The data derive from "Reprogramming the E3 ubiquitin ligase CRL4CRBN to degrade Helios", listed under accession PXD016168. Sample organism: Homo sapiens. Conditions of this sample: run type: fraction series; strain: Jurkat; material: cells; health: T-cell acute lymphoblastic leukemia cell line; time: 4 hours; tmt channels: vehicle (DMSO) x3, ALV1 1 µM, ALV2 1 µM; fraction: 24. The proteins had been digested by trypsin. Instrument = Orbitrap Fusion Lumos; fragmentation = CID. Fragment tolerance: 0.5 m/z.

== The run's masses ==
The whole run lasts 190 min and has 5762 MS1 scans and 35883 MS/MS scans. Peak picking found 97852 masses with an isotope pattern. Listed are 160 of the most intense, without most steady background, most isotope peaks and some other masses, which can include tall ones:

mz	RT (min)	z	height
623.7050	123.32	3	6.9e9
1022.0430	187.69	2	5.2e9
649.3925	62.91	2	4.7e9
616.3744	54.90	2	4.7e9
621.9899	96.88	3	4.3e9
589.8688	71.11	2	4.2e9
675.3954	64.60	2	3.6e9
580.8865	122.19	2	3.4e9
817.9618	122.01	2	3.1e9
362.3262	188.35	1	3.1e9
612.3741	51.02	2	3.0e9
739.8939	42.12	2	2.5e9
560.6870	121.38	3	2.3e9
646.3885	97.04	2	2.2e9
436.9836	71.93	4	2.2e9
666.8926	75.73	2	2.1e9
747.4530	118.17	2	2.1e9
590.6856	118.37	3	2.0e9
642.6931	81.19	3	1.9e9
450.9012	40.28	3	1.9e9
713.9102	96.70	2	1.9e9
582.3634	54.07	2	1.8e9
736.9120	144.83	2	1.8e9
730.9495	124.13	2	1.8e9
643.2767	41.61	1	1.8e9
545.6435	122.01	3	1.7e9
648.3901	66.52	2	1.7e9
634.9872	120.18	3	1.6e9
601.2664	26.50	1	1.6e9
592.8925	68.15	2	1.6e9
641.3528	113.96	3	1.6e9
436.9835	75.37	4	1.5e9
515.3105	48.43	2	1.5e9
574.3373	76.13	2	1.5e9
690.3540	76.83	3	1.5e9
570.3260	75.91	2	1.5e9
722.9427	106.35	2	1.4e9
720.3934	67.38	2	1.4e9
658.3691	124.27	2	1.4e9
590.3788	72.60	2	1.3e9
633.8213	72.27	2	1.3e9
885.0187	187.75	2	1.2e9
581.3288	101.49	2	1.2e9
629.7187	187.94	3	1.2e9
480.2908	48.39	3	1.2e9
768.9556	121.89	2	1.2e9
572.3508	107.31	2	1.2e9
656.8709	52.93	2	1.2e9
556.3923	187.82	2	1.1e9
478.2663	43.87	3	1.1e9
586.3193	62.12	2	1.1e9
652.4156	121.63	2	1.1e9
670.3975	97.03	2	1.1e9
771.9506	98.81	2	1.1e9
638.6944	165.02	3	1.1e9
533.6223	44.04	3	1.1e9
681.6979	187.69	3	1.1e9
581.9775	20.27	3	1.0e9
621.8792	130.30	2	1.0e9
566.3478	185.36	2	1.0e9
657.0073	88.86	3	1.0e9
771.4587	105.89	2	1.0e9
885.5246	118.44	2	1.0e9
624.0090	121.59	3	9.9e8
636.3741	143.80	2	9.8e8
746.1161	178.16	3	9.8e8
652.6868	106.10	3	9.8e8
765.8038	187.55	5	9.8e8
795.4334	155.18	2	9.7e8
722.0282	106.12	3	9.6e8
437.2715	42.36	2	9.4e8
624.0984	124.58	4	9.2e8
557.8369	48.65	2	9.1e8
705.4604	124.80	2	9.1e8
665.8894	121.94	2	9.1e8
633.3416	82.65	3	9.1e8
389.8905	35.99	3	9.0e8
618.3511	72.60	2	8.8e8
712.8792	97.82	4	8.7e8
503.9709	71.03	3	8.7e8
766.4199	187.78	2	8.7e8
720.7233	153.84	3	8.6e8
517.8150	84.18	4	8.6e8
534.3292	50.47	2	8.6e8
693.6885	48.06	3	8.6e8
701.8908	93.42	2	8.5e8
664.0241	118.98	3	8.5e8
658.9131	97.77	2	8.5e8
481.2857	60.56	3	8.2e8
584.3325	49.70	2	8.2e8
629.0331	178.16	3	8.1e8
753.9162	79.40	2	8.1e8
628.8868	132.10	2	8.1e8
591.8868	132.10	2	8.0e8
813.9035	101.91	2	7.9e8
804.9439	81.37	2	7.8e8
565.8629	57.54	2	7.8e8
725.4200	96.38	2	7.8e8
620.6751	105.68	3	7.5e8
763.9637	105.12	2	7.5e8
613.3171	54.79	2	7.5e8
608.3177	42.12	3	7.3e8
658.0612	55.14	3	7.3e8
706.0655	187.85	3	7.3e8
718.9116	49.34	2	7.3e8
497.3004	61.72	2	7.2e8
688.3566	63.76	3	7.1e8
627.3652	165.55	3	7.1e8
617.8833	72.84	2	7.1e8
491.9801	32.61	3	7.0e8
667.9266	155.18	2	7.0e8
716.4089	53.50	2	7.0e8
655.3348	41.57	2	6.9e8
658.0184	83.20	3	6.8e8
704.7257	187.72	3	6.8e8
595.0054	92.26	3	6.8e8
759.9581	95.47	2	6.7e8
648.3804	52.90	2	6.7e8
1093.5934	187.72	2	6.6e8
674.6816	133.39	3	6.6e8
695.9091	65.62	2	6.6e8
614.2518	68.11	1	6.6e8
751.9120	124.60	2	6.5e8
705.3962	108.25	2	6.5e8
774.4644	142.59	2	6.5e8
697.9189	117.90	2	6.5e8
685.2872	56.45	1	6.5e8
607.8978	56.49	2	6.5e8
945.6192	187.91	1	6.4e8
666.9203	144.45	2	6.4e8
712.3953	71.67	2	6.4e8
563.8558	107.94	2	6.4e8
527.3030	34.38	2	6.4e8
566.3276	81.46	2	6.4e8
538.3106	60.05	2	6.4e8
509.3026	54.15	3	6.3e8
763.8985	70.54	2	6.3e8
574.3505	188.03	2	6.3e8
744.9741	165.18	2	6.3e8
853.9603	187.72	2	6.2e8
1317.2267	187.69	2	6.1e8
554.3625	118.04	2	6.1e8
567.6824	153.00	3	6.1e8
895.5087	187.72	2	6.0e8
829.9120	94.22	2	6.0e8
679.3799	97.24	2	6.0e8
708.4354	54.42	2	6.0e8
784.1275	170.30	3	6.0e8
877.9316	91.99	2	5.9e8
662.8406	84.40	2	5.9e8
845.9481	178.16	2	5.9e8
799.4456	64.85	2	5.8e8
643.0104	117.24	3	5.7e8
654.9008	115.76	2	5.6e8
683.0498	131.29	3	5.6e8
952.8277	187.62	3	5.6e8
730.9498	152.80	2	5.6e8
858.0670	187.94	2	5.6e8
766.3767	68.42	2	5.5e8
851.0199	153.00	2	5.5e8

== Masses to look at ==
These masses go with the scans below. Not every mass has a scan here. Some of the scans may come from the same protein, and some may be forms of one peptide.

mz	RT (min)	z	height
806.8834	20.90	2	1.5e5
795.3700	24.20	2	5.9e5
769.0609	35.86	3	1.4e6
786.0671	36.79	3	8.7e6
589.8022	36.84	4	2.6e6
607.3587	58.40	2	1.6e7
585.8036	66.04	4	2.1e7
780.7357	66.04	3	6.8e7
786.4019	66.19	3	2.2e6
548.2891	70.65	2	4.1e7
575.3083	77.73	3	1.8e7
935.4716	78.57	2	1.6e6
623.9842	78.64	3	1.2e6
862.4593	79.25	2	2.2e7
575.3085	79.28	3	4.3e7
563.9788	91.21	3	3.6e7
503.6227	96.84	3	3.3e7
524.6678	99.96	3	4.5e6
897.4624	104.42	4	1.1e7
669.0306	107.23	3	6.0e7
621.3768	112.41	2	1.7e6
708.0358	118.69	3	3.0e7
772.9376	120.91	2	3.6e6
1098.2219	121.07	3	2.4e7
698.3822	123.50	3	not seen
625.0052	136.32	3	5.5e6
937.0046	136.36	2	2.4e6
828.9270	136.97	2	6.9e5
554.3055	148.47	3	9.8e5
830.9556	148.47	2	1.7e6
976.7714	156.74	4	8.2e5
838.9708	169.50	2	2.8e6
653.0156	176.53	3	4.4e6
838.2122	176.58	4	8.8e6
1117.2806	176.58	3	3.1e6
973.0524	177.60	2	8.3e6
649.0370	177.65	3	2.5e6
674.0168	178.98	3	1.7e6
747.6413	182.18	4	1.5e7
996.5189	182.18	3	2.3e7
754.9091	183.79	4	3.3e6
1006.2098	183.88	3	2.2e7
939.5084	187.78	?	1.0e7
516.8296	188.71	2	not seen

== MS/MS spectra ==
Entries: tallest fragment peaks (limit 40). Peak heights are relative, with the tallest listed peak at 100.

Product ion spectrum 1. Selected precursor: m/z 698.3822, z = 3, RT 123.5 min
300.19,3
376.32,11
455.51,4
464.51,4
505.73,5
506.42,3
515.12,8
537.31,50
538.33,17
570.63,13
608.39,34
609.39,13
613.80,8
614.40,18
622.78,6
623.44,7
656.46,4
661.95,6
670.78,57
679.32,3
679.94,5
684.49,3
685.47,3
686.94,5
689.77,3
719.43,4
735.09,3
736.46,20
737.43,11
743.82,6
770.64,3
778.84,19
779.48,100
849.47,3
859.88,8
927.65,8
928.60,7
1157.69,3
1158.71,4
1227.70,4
Matches:
1. (tmt)-VNQIGSVTESLQ(deam)AC(cam)K(tmt), 0.65
2. (tmt)-VNQIGSVTESIQ(deam)AC(cam)K(tmt), 0.15
I/L variants: identical fragment masses.
Matched peaks, assuming the first: 376.32 y1, 455.51 b7-H2O(2+), 464.51 b7(2+), 515.12 b8(2+), 570.63 b9-H2O(2+), 613.80 b10-H2O(2+), 656.46 a4, 670.78 b11-H2O(2+), 684.49 b4, 719.43 y4-NH3, 735.09 b12-H2O(2+), 736.46 y4, 737.43 y4 M+1, 770.64 b13-H2O(2+), 779.48 b13(2+), 849.47 y5, 927.65 b7, 1157.69 b9, 1227.70 b10-NH3

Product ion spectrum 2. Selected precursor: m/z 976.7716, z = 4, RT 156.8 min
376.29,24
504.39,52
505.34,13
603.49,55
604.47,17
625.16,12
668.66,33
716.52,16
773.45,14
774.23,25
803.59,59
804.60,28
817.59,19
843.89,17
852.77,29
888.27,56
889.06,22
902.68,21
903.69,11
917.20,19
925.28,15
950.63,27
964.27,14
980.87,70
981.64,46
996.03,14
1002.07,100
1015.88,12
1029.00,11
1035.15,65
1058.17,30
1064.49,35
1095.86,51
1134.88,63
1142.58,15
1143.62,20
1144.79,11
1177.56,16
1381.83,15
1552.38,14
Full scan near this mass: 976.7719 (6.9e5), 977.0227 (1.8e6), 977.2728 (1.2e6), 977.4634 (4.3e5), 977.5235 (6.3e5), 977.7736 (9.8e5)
Matches:
1. (tmt)-K(tmt)TQEDTSSPLSAAGQPENMDSQQLVSLVQK(tmt), 0.99
Matched peaks: 376.29 y1, 504.39 y2, 505.34 y2 M+1, 603.49 y3, 604.47 y3 M+1, 625.16 b7(2+), 668.66 b8(2+), 716.52 y4, 773.45 b10(2+), 803.59 y5, 804.60 y5 M+1, 852.77 b12(2+), 888.27 b13(2+), 902.68 y6, 903.69 y6 M+1, 964.27 y15-H2O(2+), 980.87 b15(2+), 1015.88 y7, 1029.00 b16(2+), 1143.62 b6-H2O or y8

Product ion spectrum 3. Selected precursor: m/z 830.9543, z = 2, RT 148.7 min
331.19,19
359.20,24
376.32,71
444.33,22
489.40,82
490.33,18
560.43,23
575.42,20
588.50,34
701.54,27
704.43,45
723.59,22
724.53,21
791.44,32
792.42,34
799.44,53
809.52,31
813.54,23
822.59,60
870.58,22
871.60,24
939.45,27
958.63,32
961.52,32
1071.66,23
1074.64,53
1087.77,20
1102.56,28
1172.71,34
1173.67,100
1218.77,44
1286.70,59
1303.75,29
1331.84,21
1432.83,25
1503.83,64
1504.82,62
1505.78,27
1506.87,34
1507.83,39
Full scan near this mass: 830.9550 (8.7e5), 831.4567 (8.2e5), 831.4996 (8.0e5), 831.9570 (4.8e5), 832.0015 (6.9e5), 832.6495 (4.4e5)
Matches:
1. (tmt)-EMTAEFYALK(tmt), 0.99
Matched peaks: 331.19 a1, 359.20 b1, 376.32 y1, 489.40 y2, 560.43 y3, 723.59 y4, 791.44 b5, 870.58 y5, 1172.71 b8

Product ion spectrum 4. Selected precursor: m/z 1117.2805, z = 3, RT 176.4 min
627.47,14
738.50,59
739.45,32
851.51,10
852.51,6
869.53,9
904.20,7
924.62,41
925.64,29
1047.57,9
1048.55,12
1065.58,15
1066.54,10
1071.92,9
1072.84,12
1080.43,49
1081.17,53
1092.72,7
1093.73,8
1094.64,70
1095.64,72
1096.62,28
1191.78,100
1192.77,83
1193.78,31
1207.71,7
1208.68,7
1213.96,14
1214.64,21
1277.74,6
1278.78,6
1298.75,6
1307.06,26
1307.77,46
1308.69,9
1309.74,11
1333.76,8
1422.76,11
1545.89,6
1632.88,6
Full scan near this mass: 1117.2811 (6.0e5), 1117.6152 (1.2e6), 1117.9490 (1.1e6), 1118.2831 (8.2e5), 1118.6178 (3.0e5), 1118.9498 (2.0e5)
Matches:
1. (tmt)-VVAQPSLPAVPQQSGGPAQTLPQMPAGPQIR, 0.90
Matched peaks: 627.47 b4, 738.50 y7, 739.45 y7 M+1, 869.53 y8, 924.62 b7, 925.64 b7 M+1, 1071.92 b20(2+) or y21-NH3(2+), 1080.43 y21(2+), 1092.72 b9, 1094.64 y10, 1191.78 b10, 1192.77 b10 M+1, 1207.71 y11, 1213.96 y24(2+), 1307.06 b24(2+)

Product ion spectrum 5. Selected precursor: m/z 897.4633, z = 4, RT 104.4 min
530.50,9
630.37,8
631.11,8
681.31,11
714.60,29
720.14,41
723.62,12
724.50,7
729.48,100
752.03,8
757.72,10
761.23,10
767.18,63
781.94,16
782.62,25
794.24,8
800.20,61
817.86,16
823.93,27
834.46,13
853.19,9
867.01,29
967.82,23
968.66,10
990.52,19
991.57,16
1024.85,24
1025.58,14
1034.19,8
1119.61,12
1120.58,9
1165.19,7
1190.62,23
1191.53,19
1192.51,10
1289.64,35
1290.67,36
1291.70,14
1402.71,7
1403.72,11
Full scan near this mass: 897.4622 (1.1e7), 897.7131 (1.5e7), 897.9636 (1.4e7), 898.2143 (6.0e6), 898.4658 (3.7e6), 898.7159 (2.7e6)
Matches:
1. (tmt)-K(tmt)LTEESLTSDAANDNHIVAEGVSEESLNR, 0.99
Matched peaks: 530.50 b5(2+), 630.37 b7(2+), 729.48 b16(3+) or y6-H2O, 767.18 b17(3+), 781.94 b10(2+), 800.20 b18(3+), 834.46 y7, 853.19 b12(2+), 967.82 b14(2+), 990.52 y9, 1024.85 b15(2+), 1119.61 y10, 1120.58 y10 M+1, 1190.62 y11, 1191.53 y11 M+1, 1289.64 y12, 1290.67 b20-H2O(2+) or b20-NH3(2+), 1402.71 y13

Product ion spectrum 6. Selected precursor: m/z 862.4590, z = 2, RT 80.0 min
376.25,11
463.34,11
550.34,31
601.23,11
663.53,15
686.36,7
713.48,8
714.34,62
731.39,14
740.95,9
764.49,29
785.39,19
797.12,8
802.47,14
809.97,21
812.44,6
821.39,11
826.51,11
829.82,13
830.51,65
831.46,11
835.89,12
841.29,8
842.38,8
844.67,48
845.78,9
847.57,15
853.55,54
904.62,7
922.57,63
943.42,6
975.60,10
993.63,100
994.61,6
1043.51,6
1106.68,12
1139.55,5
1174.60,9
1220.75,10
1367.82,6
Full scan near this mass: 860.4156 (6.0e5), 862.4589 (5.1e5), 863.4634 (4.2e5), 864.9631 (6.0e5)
Matches:
1. QDLM(ox)NIAGTTLSSK(tmt), 0.99
Matched peaks: 376.25 y1, 463.34 y2, 550.34 y3, 601.23 b5-NH3, 663.53 y4, 713.48 b6-H2O, 714.34 b6-NH3, 731.39 b6, 740.95 y12(2+), 764.49 y5, 785.39 b7-NH3, 802.47 b7, 842.38 b8-NH3, 847.57 y6-H2O, 853.55 prec-H2O(2+), 904.62 y7-H2O, 922.57 y7, 943.42 b9-NH3, 975.60 y8-H2O, 993.63 y8, 994.61 y8 M+1, 1043.51 b10-H2O, 1106.68 y9, 1174.60 b11, 1220.75 y10, 1367.82 y11

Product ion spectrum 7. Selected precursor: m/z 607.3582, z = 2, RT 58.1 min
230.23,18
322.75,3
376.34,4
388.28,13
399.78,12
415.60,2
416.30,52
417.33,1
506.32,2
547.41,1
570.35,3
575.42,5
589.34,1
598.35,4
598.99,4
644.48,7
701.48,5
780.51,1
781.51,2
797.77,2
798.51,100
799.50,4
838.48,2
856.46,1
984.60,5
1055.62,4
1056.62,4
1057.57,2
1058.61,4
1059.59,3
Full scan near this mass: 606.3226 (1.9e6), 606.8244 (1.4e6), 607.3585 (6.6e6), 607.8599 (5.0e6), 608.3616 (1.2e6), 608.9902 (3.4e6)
Matches:
1. (tmt)-WPGPGNK(tmt), 0.98
Matched peaks: 322.75 y4(2+), 376.34 y1, 388.28 a1, 399.78 y6(2+), 416.30 b1, 417.33 b1 M+1, 547.41 y3, 570.35 b3, 598.35 prec-H2O(2+), 644.48 y4, 701.48 y5, 781.51 y6-NH3, 798.51 y6, 799.50 y6 M+1, 838.48 b6

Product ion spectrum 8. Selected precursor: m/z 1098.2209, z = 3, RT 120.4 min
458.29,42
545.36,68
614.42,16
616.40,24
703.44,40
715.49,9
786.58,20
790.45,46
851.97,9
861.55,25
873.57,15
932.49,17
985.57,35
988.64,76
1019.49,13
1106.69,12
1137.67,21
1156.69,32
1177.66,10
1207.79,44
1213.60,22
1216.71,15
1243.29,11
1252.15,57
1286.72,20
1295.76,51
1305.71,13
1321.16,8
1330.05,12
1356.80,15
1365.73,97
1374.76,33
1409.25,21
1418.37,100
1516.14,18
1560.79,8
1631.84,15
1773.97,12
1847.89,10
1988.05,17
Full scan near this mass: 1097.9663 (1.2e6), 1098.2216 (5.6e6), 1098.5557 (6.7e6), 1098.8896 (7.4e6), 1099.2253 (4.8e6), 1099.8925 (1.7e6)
Matches:
1. (tmt)-TSPVTASDPAGPSYAAATLQASSAASSASPVSR, 0.99
Matched peaks: 458.29 y4, 545.36 y5, 614.42 b4, 616.40 y6, 703.44 y7, 715.49 b5, 786.58 b6, 790.45 y8, 851.97 b16(2+), 861.55 y9, 873.57 b7, 932.49 y10, 985.57 b19-H2O(2+), 988.64 b8, 1019.49 y11, 1106.69 y12, 1137.67 b22(2+), 1156.69 b10, 1177.66 y13, 1207.79 b24-H2O(2+), 1213.60 b11, 1216.71 b24(2+), 1243.29 b25-H2O(2+), 1252.15 b25(2+), 1286.72 b26-H2O(2+), 1295.76 b26(2+), 1305.71 y14, 1365.73 b28-H2O(2+), 1374.76 b28(2+), 1409.25 b29-H2O(2+), 1418.37 b29(2+), 1516.14 b31(2+), 1560.79 b14, 1631.84 b15, 1773.97 b17, 1988.05 b19

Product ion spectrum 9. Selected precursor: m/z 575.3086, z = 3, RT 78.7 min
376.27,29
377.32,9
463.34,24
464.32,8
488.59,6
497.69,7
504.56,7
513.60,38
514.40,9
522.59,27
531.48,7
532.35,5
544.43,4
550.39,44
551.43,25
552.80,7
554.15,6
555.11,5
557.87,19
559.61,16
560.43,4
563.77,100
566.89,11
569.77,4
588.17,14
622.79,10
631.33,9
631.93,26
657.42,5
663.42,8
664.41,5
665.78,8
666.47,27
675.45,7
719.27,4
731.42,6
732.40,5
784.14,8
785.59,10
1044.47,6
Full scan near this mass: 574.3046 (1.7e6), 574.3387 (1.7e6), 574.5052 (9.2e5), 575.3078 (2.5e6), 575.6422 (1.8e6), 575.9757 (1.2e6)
Same neutral mass as scan 6, at another charge. Recurring here: scan 6's b6, y1, y2, y3 and y4.
Matches:
1. QDLM(ox)NIAGTTLSSK(tmt), 0.99
Matched peaks: 376.27 y1, 377.32 y1 M+1, 463.34 y2, 464.32 y2 M+1, 531.48 b10(2+), 550.39 y3, 554.15 y9(2+), 588.17 b11(2+), 622.79 b12-H2O(2+) or b12-NH3(2+), 631.33 b12(2+), 663.42 y4, 664.41 y4 M+1, 731.42 b6, 1044.47 b10-NH3

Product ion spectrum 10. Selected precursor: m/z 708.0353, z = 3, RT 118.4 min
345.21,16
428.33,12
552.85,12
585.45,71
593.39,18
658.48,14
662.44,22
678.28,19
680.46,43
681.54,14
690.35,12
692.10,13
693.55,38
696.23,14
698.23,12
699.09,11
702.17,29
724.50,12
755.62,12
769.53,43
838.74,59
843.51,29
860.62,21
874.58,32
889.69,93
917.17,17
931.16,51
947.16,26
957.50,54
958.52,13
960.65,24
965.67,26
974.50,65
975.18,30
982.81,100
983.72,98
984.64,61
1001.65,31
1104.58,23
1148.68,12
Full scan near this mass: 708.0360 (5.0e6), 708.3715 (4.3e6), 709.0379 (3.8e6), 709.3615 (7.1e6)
Matches:
1. (tmt)-DTFSYNFYNRPILSR, 0.99
Matched peaks: 345.21 b1, 428.33 y7(2+) or b2-H2O, 552.85 b7(2+), 585.45 y5, 593.39 b3, 662.44 b4-H2O, 680.46 b4, 681.54 b4 M+1, 702.17 prec-H2O(3+), 724.50 y6-NH3, 769.53 b10(2+), 843.51 b5, 874.58 b12(2+), 889.69 y14(2+), 931.16 b13(2+), 957.50 b6, 958.52 b6 M+1, 965.67 b14-H2O(2+), 974.50 b14(2+), 1104.58 b7, 1148.68 y9-NH3

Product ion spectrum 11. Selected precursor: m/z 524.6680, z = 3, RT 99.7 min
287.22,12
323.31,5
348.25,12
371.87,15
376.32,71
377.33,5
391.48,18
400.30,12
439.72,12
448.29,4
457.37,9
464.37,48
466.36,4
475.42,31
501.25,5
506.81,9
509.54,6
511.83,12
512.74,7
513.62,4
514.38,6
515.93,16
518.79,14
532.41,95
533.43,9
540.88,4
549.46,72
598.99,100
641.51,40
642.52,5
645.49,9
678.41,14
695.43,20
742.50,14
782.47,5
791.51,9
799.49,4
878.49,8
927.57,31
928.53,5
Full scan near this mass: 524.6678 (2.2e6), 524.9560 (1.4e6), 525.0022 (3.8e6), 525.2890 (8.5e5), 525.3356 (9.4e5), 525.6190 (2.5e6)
Matches:
1. (tmt)-QVAITGQLGVK(tmt), 0.99
Matched peaks: 323.31 y4(2+), 371.87 b5(2+), 376.32 y1, 377.33 y1 M+1, 391.48 b6-H2O(2+), 400.30 b6(2+), 464.37 b7(2+), 466.36 y7(2+), 475.42 y2, 511.83 b8-H2O(2+), 518.79 prec-H2O(3+), 532.41 y3, 533.43 y3 M+1, 549.46 b9(2+), 598.99 b10(2+), 641.51 b4, 642.52 b4 M+1, 645.49 y4, 742.50 b5, 782.47 b6-NH3, 799.49 b6, 927.57 b7, 928.53 b7 M+1

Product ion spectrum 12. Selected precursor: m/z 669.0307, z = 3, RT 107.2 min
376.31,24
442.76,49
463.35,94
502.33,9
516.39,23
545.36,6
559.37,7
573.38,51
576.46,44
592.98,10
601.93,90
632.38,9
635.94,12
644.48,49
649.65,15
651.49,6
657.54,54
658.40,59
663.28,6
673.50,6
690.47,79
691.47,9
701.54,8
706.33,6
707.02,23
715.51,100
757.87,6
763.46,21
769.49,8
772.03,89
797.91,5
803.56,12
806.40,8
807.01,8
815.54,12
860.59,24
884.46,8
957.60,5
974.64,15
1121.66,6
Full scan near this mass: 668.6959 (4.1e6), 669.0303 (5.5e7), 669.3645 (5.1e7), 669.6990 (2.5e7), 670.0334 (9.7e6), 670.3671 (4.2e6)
Matches:
1. (tmt)-DSLSHDFNGLNLSK(tmt), 0.99
Matched peaks: 376.31 y1, 442.76 b6(2+), 463.35 y2, 516.39 b7(2+), 545.36 b3, 559.37 y3-NH3, 573.38 b8(2+), 576.46 y3, 592.98 b9-H2O(2+), 601.93 b9(2+), 632.38 b4, 649.65 b10-H2O(2+), 658.40 b10(2+), 663.28 prec-H2O(3+), 673.50 y4-NH3, 690.47 y4, 691.47 y4 M+1, 706.33 b11-H2O(2+), 715.51 b11(2+), 769.49 b5, 772.03 b12(2+), 803.56 y5, 806.40 b13-H2O(2+), 815.54 b13(2+), 860.59 y6, 884.46 b6, 957.60 y7-NH3, 974.64 y7, 1121.66 y8

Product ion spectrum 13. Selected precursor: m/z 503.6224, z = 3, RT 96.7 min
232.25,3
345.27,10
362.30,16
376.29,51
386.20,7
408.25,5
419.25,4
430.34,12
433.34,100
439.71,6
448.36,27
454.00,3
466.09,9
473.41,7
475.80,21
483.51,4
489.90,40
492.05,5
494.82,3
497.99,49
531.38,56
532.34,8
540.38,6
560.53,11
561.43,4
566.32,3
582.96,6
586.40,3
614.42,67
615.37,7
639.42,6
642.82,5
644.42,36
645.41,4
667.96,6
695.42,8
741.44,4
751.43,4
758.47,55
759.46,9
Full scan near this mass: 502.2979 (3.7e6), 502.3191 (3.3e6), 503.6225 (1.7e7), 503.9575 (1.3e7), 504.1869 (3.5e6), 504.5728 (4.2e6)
Matches:
1. (tmt)-AEALHNIWLGR, 0.99
Matched peaks: 232.25 y2, 345.27 y3, 376.29 b5(2+), 430.34 b2, 433.34 b6(2+), 448.36 y7(2+), 473.41 a3, 489.90 b7(2+), 497.99 prec-H2O(3+), 531.38 y4, 532.34 y4 M+1, 540.38 y9(2+), 582.96 b8(2+), 586.40 a4, 614.42 b4, 615.37 b4 M+1, 639.42 b9(2+), 644.42 y5, 645.41 y5 M+1, 667.96 b10(2+), 741.44 y6-NH3, 751.43 b5, 758.47 y6, 759.46 y6 M+1

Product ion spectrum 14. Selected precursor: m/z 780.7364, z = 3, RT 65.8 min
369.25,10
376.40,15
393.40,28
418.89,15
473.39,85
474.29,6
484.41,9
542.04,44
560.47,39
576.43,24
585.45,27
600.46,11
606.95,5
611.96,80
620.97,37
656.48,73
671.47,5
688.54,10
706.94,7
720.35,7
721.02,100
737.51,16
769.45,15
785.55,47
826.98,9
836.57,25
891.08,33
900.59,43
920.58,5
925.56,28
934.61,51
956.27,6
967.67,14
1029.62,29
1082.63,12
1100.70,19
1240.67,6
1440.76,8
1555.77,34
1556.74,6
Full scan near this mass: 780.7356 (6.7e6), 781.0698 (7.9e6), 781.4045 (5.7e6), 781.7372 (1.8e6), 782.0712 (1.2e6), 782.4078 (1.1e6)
Matches:
1. (tmt)-QLEHVMDSAAEDPQSPK(tmt), 0.99
Matched peaks: 369.25 b4(2+), 376.40 y1, 393.40 y5(2+), 418.89 b5(2+), 473.39 y2, 474.29 y2 M+1, 484.41 b6(2+), 542.04 b7(2+), 560.47 y3, 576.43 b8-H2O(2+), 585.45 b8(2+), 600.46 b3, 611.96 b9-H2O(2+), 620.97 b9(2+), 656.48 b10(2+), 671.47 y4-NH3, 688.54 y4, 721.02 b11(2+), 737.51 b4, 769.45 b12-H2O(2+), 785.55 y5, 826.98 b13(2+), 836.57 b5, 891.08 b14(2+), 900.59 y6, 925.56 b15-H2O(2+), 934.61 b15(2+), 967.67 b6, 1029.62 y7, 1082.63 b7, 1100.70 y8, 1240.67 b9, 1440.76 b11, 1555.77 b12, 1556.74 b12 M+1

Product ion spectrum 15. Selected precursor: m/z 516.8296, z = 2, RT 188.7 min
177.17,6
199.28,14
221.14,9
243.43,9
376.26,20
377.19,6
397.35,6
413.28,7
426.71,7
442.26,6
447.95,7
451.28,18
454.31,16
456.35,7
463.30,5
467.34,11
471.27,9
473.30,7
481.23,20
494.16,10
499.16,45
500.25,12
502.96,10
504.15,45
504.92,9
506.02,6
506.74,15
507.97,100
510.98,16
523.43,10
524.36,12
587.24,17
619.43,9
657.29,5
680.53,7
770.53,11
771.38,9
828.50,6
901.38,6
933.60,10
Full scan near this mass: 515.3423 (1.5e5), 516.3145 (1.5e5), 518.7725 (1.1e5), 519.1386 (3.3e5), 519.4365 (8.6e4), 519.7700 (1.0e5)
Matches: unassigned

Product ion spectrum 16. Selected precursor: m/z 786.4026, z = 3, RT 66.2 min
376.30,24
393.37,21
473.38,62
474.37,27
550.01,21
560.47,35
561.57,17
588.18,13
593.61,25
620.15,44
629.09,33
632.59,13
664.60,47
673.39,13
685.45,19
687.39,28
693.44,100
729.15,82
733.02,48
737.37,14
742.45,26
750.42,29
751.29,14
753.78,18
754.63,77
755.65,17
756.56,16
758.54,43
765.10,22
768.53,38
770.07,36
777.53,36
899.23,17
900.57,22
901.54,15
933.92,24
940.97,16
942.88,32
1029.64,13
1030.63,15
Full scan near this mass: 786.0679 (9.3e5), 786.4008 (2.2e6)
Matches:
1. (tmt)-QLEHVM(ox)DSAAEDPQSPK(tmt) selected as M+1, 0.99
Matched peaks: 376.30 y1, 393.37 y5(2+), 473.38 y2, 474.37 y2 M+1, 550.01 b7(2+), 560.47 y3, 561.57 y3 M+1, 593.61 b8(2+), 629.09 b9(2+), 664.60 b10(2+), 687.39 y11(2+), 729.15 b11(2+), 737.37 b4, 777.53 b12-H2O(2+), 899.23 b14(2+), 900.57 y6, 901.54 y6 M+1, 942.88 b15(2+), 1029.64 y7

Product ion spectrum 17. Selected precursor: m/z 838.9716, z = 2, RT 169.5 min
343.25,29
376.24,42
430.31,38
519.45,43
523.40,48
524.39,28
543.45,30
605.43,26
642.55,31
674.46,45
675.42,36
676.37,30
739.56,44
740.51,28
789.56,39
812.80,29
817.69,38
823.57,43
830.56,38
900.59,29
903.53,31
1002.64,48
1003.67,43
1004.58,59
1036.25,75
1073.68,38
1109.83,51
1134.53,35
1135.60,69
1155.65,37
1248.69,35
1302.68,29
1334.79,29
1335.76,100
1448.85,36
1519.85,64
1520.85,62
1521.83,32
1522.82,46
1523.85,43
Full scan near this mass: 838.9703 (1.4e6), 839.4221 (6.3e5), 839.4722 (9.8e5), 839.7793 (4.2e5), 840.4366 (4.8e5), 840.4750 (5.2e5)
Matches:
1. (tmt)-ISIMTYSEFK(tmt), 0.99
Matched peaks: 343.25 b1, 376.24 y1, 430.31 b2, 523.40 y2, 543.45 b3, 674.46 b4, 739.56 y4, 1134.53 y7, 1334.79 y9

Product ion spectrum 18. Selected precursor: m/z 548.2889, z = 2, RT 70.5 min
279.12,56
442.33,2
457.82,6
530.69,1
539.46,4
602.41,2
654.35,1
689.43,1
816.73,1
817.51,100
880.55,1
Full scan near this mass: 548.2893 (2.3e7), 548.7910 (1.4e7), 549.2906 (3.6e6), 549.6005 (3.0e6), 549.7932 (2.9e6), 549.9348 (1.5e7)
Matches:
1. (tmt)-IVC(cam)SQPY, 0.98
Matched peaks: 279.12 y2, 442.33 b2, 457.82 b6(2+), 539.46 prec-H2O(2+), 602.41 b3, 689.43 b4, 817.51 b5

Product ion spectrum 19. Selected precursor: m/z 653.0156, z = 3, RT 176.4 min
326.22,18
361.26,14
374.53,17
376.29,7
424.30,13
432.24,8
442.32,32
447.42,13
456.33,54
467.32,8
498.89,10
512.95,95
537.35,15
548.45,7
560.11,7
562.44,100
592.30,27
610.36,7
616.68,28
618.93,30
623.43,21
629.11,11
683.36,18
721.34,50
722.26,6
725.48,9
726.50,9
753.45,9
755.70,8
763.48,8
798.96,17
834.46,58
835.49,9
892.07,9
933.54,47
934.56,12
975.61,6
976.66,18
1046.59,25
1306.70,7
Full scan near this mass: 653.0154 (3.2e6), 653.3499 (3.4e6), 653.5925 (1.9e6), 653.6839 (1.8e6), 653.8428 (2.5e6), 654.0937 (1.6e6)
Matches:
1. (tmt)-GHINPYLVLEC(cam)AWR, 0.99
Matched peaks: 326.22 b4(2+), 361.26 y2, 424.30 b2, 432.24 y3, 456.33 b6(2+), 467.32 y7(2+), 512.95 b7(2+), 537.35 b3, 562.44 b8(2+), 592.30 y4, 618.93 b9(2+), 623.43 a4, 683.36 b10(2+), 721.34 y5, 722.26 y5 M+1, 763.48 b11(2+), 798.96 b12(2+), 834.46 y6, 835.49 y6 M+1, 892.07 b13(2+), 933.54 y7, 934.56 y7 M+1, 1046.59 y8, 1306.70 y10

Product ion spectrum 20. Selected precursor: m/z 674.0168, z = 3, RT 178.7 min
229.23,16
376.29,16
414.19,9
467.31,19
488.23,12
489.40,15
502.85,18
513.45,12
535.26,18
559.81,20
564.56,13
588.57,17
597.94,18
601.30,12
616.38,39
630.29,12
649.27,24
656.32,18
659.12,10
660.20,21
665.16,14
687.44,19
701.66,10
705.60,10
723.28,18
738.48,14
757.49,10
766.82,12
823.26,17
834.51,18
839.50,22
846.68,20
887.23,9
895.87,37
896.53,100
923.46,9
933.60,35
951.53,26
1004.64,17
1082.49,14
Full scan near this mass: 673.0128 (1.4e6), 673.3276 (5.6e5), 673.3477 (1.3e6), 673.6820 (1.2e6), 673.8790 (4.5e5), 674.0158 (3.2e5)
Matches:
1. (tmt)-TYNDIDMVTHLLAER, 0.99
Matched peaks: 488.23 y4, 535.26 y9(2+), 601.30 y5, 649.27 y11(2+), 723.28 b4, 738.48 y6, 766.82 b11(2+), 839.50 y7, 923.46 b14(2+) or a6, 933.60 b6-H2O, 951.53 b6, 1082.49 b7

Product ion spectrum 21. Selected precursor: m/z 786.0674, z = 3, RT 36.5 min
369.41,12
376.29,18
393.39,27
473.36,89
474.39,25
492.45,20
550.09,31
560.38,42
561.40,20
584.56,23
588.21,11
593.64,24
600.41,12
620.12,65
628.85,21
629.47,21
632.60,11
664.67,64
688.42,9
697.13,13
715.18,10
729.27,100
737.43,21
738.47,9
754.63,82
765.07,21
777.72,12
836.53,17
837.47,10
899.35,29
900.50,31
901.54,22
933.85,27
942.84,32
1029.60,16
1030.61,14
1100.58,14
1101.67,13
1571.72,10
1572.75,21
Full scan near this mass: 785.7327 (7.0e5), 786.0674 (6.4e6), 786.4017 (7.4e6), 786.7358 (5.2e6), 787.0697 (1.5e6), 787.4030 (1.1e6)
Against scan 14, the neutral mass is about 15.99 Da heavier. Shared peaks include that scan's y1, y2, y3, y4, y5(2+), y6, y7 and y8. Moved by the same mass, divided by the ion's charge: that scan's b6(2+) to 492.45, b7(2+) to 550.09, b8(2+) to 593.64, b9(2+) to 628.85, b10(2+) to 664.67.
Matches:
1. (tmt)-QLEHVM(ox)DSAAEDPQSPK(tmt), 0.99
Matched peaks: 369.41 b4(2+), 376.29 y1, 393.39 y5(2+), 473.36 y2, 474.39 y2 M+1, 492.45 b6(2+), 550.09 b7(2+), 560.38 y3, 561.40 y3 M+1, 593.64 b8(2+), 600.41 b3, 620.12 b9-H2O(2+), 628.85 b9(2+), 664.67 b10(2+), 688.42 y4, 729.27 b11(2+), 737.43 b4, 738.47 b4 M+1, 836.53 b5, 837.47 b5 M+1, 899.35 b14(2+), 900.50 y6, 901.54 y6 M+1, 942.84 b15(2+), 1029.60 y7, 1100.58 y8, 1571.72 b12

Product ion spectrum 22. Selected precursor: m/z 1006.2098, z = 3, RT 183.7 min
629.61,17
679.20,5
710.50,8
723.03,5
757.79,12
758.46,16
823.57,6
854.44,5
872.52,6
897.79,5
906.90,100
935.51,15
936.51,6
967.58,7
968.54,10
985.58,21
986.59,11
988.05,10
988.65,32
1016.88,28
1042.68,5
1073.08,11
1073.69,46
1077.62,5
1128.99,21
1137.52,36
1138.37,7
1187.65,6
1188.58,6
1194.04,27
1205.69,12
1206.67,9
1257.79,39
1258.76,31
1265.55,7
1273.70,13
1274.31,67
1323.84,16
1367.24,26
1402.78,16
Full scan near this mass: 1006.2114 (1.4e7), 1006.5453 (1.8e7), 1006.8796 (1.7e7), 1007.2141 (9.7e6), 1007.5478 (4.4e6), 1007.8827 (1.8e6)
Matches:
1. NVASVC(cam)LQIGYPTVASVPHSIINGYK(tmt), 0.99
Matched peaks: 629.61 y9(2+), 679.20 y10(2+), 710.50 y4, 823.57 y5, 854.44 b8-H2O, 872.52 b8, 897.79 y15-H2O(2+), 906.90 y15(2+), 935.51 y24(3+), 967.58 b9-H2O, 968.54 b9-NH3 or y25(3+), 985.58 b9, 986.59 b9 M+1, 988.05 y16(2+), 1016.88 y17(2+), 1042.68 b10, 1073.08 y18(2+), 1137.52 y19(2+), 1187.65 b11-H2O, 1188.58 b11-NH3, 1194.04 y20(2+), 1205.69 b11, 1206.67 b11 M+1, 1257.79 y9, 1258.76 y9 M+1, 1273.70 y21(2+)

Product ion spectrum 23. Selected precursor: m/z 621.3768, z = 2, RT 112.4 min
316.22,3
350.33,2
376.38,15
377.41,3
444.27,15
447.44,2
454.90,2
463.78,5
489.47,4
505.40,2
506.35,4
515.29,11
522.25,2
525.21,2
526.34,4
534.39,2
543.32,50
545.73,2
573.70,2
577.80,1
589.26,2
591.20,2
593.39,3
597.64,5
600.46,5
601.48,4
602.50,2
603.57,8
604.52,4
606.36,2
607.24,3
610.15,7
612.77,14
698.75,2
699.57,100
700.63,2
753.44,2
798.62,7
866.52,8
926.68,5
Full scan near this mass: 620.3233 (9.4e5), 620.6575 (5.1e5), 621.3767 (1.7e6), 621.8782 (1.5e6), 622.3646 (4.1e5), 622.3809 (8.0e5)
Matches:
1. WEQVPLIK(tmt), 0.99
Matched peaks: 316.22 b2, 376.38 y1, 377.41 y1 M+1, 444.27 b3, 489.47 y2, 515.29 a4, 526.34 b4-NH3, 543.32 b4, 602.50 y3, 612.77 prec-H2O(2+), 699.57 y4, 700.63 y4 M+1, 753.44 b6, 798.62 y5, 866.52 b7, 926.68 y6

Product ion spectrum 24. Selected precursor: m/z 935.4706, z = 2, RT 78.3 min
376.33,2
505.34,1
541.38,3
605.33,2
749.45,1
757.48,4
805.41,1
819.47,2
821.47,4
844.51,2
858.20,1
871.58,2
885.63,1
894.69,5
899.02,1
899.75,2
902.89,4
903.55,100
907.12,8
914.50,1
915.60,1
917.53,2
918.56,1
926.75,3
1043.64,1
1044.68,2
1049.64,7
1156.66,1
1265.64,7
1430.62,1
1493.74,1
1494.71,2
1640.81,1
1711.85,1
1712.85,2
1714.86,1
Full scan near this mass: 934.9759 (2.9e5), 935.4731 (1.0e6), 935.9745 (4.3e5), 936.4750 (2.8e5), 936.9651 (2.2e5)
Matches:
1. (tmt)-M(ox)LDTDGNEMIEK(tmt), 0.90
Matched peaks: 376.33 y1, 505.34 y2, 605.33 b3, 749.45 y4, 821.47 b5, 926.75 prec-H2O(2+), 1049.64 y7, 1265.64 y9, 1494.71 b11

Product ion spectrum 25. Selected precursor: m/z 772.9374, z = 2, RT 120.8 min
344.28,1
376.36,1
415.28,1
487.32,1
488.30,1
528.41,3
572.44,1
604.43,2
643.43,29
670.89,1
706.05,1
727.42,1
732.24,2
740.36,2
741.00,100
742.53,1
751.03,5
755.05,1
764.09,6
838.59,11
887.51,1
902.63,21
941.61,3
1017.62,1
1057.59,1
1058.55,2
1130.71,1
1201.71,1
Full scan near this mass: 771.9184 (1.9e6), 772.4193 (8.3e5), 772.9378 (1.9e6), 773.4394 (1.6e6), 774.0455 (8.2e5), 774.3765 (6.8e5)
Matches:
1. (tmt)-NALDPM(ox)SVLLAR, 0.99
Matched peaks: 344.28 b1, 528.41 b3, 643.43 b4, 764.09 prec-H2O(2+), 887.51 b6, 902.63 y8

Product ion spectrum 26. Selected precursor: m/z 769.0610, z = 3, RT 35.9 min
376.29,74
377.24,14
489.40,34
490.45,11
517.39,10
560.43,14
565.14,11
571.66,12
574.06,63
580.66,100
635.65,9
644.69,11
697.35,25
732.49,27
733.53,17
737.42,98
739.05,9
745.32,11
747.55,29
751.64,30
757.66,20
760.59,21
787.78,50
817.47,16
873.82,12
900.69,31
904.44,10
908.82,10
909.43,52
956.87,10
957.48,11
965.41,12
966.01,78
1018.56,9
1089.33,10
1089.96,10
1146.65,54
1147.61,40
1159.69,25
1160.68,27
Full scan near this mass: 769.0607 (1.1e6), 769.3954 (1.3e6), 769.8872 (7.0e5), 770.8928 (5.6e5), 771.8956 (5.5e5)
Matches:
1. (tmt)-SVTN(deam)GQSNQPSNEGDAIK(tmt), 0.85
2. (tmt)-SVTNGQ(deam)SNQPSNEGDAIK(tmt), 0.10
The peaks do not settle the modification site.
Matched peaks, assuming the first: 376.29 y1, 377.24 y1 M+1, 489.40 y2, 490.45 y2 M+1, 517.39 b3, 560.43 y3, 574.06 b9(2+), 580.66 y9(2+), 644.69 y10(2+), 732.49 y5, 733.53 y5 M+1, 745.32 y12(2+), 787.78 b13(2+), 817.47 b6, 873.82 b15(2+), 904.44 b7, 908.82 b16(2+), 965.41 b17(2+), 1018.56 b8, 1146.65 b9, 1147.61 b9 M+1, 1159.69 y9

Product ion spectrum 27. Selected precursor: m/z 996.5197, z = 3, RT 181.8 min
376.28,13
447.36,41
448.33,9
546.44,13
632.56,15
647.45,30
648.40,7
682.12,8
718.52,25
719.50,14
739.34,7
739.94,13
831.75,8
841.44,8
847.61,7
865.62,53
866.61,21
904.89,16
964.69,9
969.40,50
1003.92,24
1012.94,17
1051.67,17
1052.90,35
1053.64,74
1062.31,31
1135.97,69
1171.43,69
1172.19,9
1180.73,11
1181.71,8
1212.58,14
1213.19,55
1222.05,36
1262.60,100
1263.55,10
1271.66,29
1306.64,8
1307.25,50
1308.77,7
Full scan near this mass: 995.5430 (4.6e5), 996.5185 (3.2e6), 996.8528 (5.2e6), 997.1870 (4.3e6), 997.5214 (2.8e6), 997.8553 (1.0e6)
Matches:
1. (tmt)-TFTFDHVADVDTTQESVFATVAK(tmt), 0.99
Matched peaks: 376.28 y1, 447.36 y2, 448.33 y2 M+1, 546.44 y3, 632.56 b9(2+), 647.45 y4, 648.40 y4 M+1, 682.12 b10(2+), 718.52 y5, 719.50 y5 M+1, 739.34 b11(2+), 841.44 b5, 847.61 y6-H2O, 865.62 y6, 866.61 y6 M+1, 904.89 b14(2+), 964.69 y7, 969.40 b15(2+), 1012.94 b16(2+), 1051.67 y8, 1062.31 b17(2+), 1135.97 b18(2+), 1171.43 b19(2+), 1180.73 y9, 1181.71 y9 M+1, 1212.58 b20-H2O(2+), 1222.05 b20(2+), 1306.64 b22(2+), 1308.77 y10

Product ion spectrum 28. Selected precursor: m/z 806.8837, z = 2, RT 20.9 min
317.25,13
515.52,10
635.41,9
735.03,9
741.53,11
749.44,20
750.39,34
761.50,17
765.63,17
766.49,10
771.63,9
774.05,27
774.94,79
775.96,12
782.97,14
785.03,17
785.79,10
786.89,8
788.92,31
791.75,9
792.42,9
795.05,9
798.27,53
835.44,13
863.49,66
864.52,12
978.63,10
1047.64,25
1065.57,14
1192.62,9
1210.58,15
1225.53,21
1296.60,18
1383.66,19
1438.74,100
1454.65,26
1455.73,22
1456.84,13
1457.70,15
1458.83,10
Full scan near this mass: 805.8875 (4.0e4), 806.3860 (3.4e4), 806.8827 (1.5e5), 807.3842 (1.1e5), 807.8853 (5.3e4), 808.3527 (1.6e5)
Matches:
1. (tmt)-SAC(cam)SNNPSYIDR, 0.99
Matched peaks: 317.25 b1, 635.41 b4, 749.44 b5, 750.39 y6, 798.27 prec-H2O(2+), 835.44 a6, 863.49 b6, 864.52 y7, 978.63 y8, 1047.64 b8, 1065.57 y9, 1192.62 b9-H2O, 1210.58 b9, 1225.53 y10, 1296.60 y11, 1438.74 b11

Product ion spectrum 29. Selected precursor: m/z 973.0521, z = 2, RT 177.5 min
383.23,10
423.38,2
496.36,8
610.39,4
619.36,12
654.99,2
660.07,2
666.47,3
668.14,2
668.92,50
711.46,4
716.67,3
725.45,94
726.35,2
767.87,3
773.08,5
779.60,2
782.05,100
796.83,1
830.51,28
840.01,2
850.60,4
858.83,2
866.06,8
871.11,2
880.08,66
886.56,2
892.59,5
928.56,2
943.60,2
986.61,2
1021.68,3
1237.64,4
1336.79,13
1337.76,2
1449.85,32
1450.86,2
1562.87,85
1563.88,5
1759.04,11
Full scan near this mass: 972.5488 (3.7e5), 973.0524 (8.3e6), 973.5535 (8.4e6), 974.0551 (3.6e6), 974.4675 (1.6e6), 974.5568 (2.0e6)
Matches:
1. (tmt)-HIADLAGNSEVILPVPA, 0.99
Matched peaks: 383.23 y4, 496.36 y5, 610.39 b10-H2O(2+), 619.36 b10(2+), 666.47 b4, 668.92 b11(2+), 725.45 b12(2+), 773.08 b13-H2O(2+), 779.60 b5, 782.05 b13(2+), 830.51 b14(2+), 850.60 b6, 871.11 b15-H2O(2+), 880.08 b15(2+), 1237.64 b10, 1336.79 b11, 1337.76 b11 M+1, 1449.85 b12, 1450.86 b12 M+1, 1562.87 b13, 1563.88 b13 M+1, 1759.04 b15

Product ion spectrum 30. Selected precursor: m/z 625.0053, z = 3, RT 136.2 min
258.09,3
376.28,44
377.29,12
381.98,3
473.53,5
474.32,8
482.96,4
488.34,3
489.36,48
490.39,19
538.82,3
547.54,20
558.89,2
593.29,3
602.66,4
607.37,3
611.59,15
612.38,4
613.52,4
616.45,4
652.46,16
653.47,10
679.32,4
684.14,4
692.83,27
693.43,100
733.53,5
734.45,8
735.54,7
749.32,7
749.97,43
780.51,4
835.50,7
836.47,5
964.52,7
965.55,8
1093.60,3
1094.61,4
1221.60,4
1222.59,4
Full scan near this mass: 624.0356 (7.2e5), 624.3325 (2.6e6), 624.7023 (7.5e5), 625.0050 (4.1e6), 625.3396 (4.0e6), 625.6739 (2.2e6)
Matches:
1. (tmt)-DFELTEEQYIK(tmt), 0.99
Matched peaks: 376.28 y1, 377.29 y1 M+1, 482.96 b6(2+), 489.36 y2, 490.39 y2 M+1, 547.54 b7(2+), 593.29 a3, 611.59 b8(2+), 652.46 y3, 692.83 b9(2+), 734.45 b4, 749.32 b10(2+), 780.51 y4, 835.50 b5, 836.47 b5 M+1, 964.52 b6, 1093.60 b7, 1221.60 b8

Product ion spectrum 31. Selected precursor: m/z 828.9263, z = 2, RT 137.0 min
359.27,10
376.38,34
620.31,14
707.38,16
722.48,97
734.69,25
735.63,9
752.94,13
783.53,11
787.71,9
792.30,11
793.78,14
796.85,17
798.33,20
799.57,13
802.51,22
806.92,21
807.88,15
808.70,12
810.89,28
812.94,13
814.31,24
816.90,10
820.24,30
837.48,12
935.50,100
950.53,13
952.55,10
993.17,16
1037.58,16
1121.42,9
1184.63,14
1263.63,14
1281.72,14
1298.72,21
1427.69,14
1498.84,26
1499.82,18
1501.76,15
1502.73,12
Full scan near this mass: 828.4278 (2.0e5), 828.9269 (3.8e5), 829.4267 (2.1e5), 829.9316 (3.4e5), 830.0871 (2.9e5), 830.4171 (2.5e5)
Matches:
1. (tmt)-ENFSLDWC(cam)K(tmt), 0.99
Matched peaks: 359.27 b1, 376.38 y1, 620.31 b3, 707.38 b4, 722.48 y3, 802.51 b5-H2O, 820.24 prec-H2O(2+), 837.48 y4, 935.50 b6, 950.53 y5, 1037.58 y6, 1184.63 y7, 1263.63 b8-H2O, 1281.72 b8 or y8-NH3, 1298.72 y8

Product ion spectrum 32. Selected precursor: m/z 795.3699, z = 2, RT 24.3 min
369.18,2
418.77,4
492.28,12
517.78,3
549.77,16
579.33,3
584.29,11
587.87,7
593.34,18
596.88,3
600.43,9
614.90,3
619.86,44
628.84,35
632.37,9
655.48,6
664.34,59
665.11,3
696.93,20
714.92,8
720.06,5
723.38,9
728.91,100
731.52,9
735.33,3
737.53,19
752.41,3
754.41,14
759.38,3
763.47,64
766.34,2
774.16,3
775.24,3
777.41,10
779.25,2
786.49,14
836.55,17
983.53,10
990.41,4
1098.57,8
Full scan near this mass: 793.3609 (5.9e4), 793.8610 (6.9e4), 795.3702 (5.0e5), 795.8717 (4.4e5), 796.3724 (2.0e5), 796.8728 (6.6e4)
Against scan 21, this peptide measures about 766.46 Da lighter. Recurring here: that scan's b3, b4, b5, b7(2+), b8(2+), b9(2+), b10(2+) and b11(2+).
Matches:
1. (tmt)-QLEHVM(ox)DSAAED, 0.99
Matched peaks: 492.28 y5, 549.77 b7(2+), 593.34 b8(2+), 600.43 b3, 628.84 b9(2+), 664.34 b10(2+), 728.91 b11(2+), 737.53 b4, 754.41 y7, 786.49 prec-H2O(2+), 836.55 b5, 983.53 b6, 990.41 y9, 1098.57 b7

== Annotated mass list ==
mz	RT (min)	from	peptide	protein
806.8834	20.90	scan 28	(tmt)-SAC(cam)SNNPSYIDR	TRRAP
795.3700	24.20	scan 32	(tmt)-QLEHVM(ox)DSAAED	KIF15
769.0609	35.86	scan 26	(tmt)-SVTN(deam)GQSNQPSNEGDAIK(tmt) (site uncertain)	KIF15
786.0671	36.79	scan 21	(tmt)-QLEHVM(ox)DSAAEDPQSPK(tmt)	KIF15
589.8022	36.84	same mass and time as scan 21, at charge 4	(tmt)-QLEHVM(ox)DSAAEDPQSPK(tmt)	KIF15
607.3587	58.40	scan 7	(tmt)-WPGPGNK(tmt)	ZC3H8
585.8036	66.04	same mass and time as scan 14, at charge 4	(tmt)-QLEHVMDSAAEDPQSPK(tmt)	KIF15
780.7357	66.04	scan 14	(tmt)-QLEHVMDSAAEDPQSPK(tmt)	KIF15
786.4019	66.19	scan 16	(tmt)-QLEHVM(ox)DSAAEDPQSPK(tmt) selected as M+1	KIF15
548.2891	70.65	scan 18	(tmt)-IVC(cam)SQPY	XRCC1
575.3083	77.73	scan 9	QDLM(ox)NIAGTTLSSK(tmt)	CCT2
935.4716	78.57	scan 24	(tmt)-M(ox)LDTDGNEMIEK(tmt)	MICU2
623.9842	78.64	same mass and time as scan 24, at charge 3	(tmt)-M(ox)LDTDGNEMIEK(tmt)	MICU2
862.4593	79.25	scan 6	QDLM(ox)NIAGTTLSSK(tmt)	CCT2
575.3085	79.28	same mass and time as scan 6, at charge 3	QDLM(ox)NIAGTTLSSK(tmt)	CCT2
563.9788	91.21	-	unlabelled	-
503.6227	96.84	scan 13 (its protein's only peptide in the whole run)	(tmt)-AEALHNIWLGR	C7orf25 (rests on one peptide)
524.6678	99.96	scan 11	(tmt)-QVAITGQLGVK(tmt)	NFRKB
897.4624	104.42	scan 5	(tmt)-K(tmt)LTEESLTSDAANDNHIVAEGVSEESLNR	TTC39C
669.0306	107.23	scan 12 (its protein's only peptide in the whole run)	(tmt)-DSLSHDFNGLNLSK(tmt)	UPF2 (rests on one peptide)
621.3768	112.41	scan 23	WEQVPLIK(tmt)	DTYMK
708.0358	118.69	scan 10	(tmt)-DTFSYNFYNRPILSR	APOBEC3G (or a close relative)
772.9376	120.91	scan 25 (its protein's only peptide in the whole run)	(tmt)-NALDPM(ox)SVLLAR	PRCP (rests on one peptide)
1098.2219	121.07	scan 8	(tmt)-TSPVTASDPAGPSYAAATLQASSAASSASPVSR	XRCC1
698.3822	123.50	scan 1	(tmt)-VNQIGSVTESLQ(deam)AC(cam)K(tmt) (uncertain)	ENO1 (or a close relative), if the peptide is right
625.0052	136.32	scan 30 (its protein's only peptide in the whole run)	(tmt)-DFELTEEQYIK(tmt)	PIBF1 (rests on one peptide)
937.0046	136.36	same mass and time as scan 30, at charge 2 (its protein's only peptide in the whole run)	(tmt)-DFELTEEQYIK(tmt)	PIBF1 (rests on one peptide)
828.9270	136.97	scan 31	(tmt)-ENFSLDWC(cam)K(tmt)	DTYMK
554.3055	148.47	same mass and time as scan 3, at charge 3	(tmt)-EMTAEFYALK(tmt)	TRRAP
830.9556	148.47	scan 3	(tmt)-EMTAEFYALK(tmt)	TRRAP
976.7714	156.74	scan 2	(tmt)-K(tmt)TQEDTSSPLSAAGQPENMDSQQLVSLVQK(tmt)	TRRAP
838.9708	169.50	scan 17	(tmt)-ISIMTYSEFK(tmt)	APOBEC3G
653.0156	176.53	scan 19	(tmt)-GHINPYLVLEC(cam)AWR	TRRAP
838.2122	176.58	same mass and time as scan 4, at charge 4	(tmt)-VVAQPSLPAVPQQSGGPAQTLPQMPAGPQIR	NFRKB
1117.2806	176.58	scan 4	(tmt)-VVAQPSLPAVPQQSGGPAQTLPQMPAGPQIR	NFRKB
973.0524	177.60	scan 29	(tmt)-HIADLAGNSEVILPVPA	ENO1
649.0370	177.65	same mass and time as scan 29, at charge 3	(tmt)-HIADLAGNSEVILPVPA	ENO1
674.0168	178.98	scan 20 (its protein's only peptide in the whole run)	(tmt)-TYNDIDMVTHLLAER	TRAK2 (rests on one peptide)
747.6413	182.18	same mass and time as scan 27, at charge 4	(tmt)-TFTFDHVADVDTTQESVFATVAK(tmt)	KIF15
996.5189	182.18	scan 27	(tmt)-TFTFDHVADVDTTQESVFATVAK(tmt)	KIF15
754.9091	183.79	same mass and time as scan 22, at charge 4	NVASVC(cam)LQIGYPTVASVPHSIINGYK(tmt)	RPLP0
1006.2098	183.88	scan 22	NVASVC(cam)LQIGYPTVASVPHSIINGYK(tmt)	RPLP0
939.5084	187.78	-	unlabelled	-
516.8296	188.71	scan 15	unlabelled	-

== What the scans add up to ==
- Scans 2, 3, 19 and 28: 4 peptides of Transformation/transcription domain-associated protein (TRRAP, Q9Y4A5). These scans cover residues 2277-2288, 2845-2858, 3116-3125 and 3784-3813 of its 3859 residues.
- Scans 4 and 11: 2 peptides of Nuclear factor related to kappa-B-binding protein (NFRKB, Q6P4R8). These scans cover residues 807-837 and 921-931 of its 1299 residues.
- Scans 8 and 18: 2 peptides of DNA repair protein XRCC1 (XRCC1, P18887). These scans cover residues 130-136 and 198-230 of its 633 residues.
- Scans 10 and 17: 2 peptides of DNA dC->dU-editing enzyme APOBEC-3G (APOBEC3G, Q9HC16). These scans cover residues 15-29 and 335-344 of its 384 residues. 1 of the peptides could also come from a close relative.
- Scans 14, 16, 21, 26, 27 and 32: 4 peptides of Kinesin-like protein KIF15 (KIF15, Q9NS87). These scans cover residues 11-28, 69-91 and 1127-1143 of its 1388 residues.
- Scans 23 and 31: 2 peptides of Thymidylate kinase (DTYMK, P23919). These scans cover residues 77-84 and 110-118 of its 212 residues.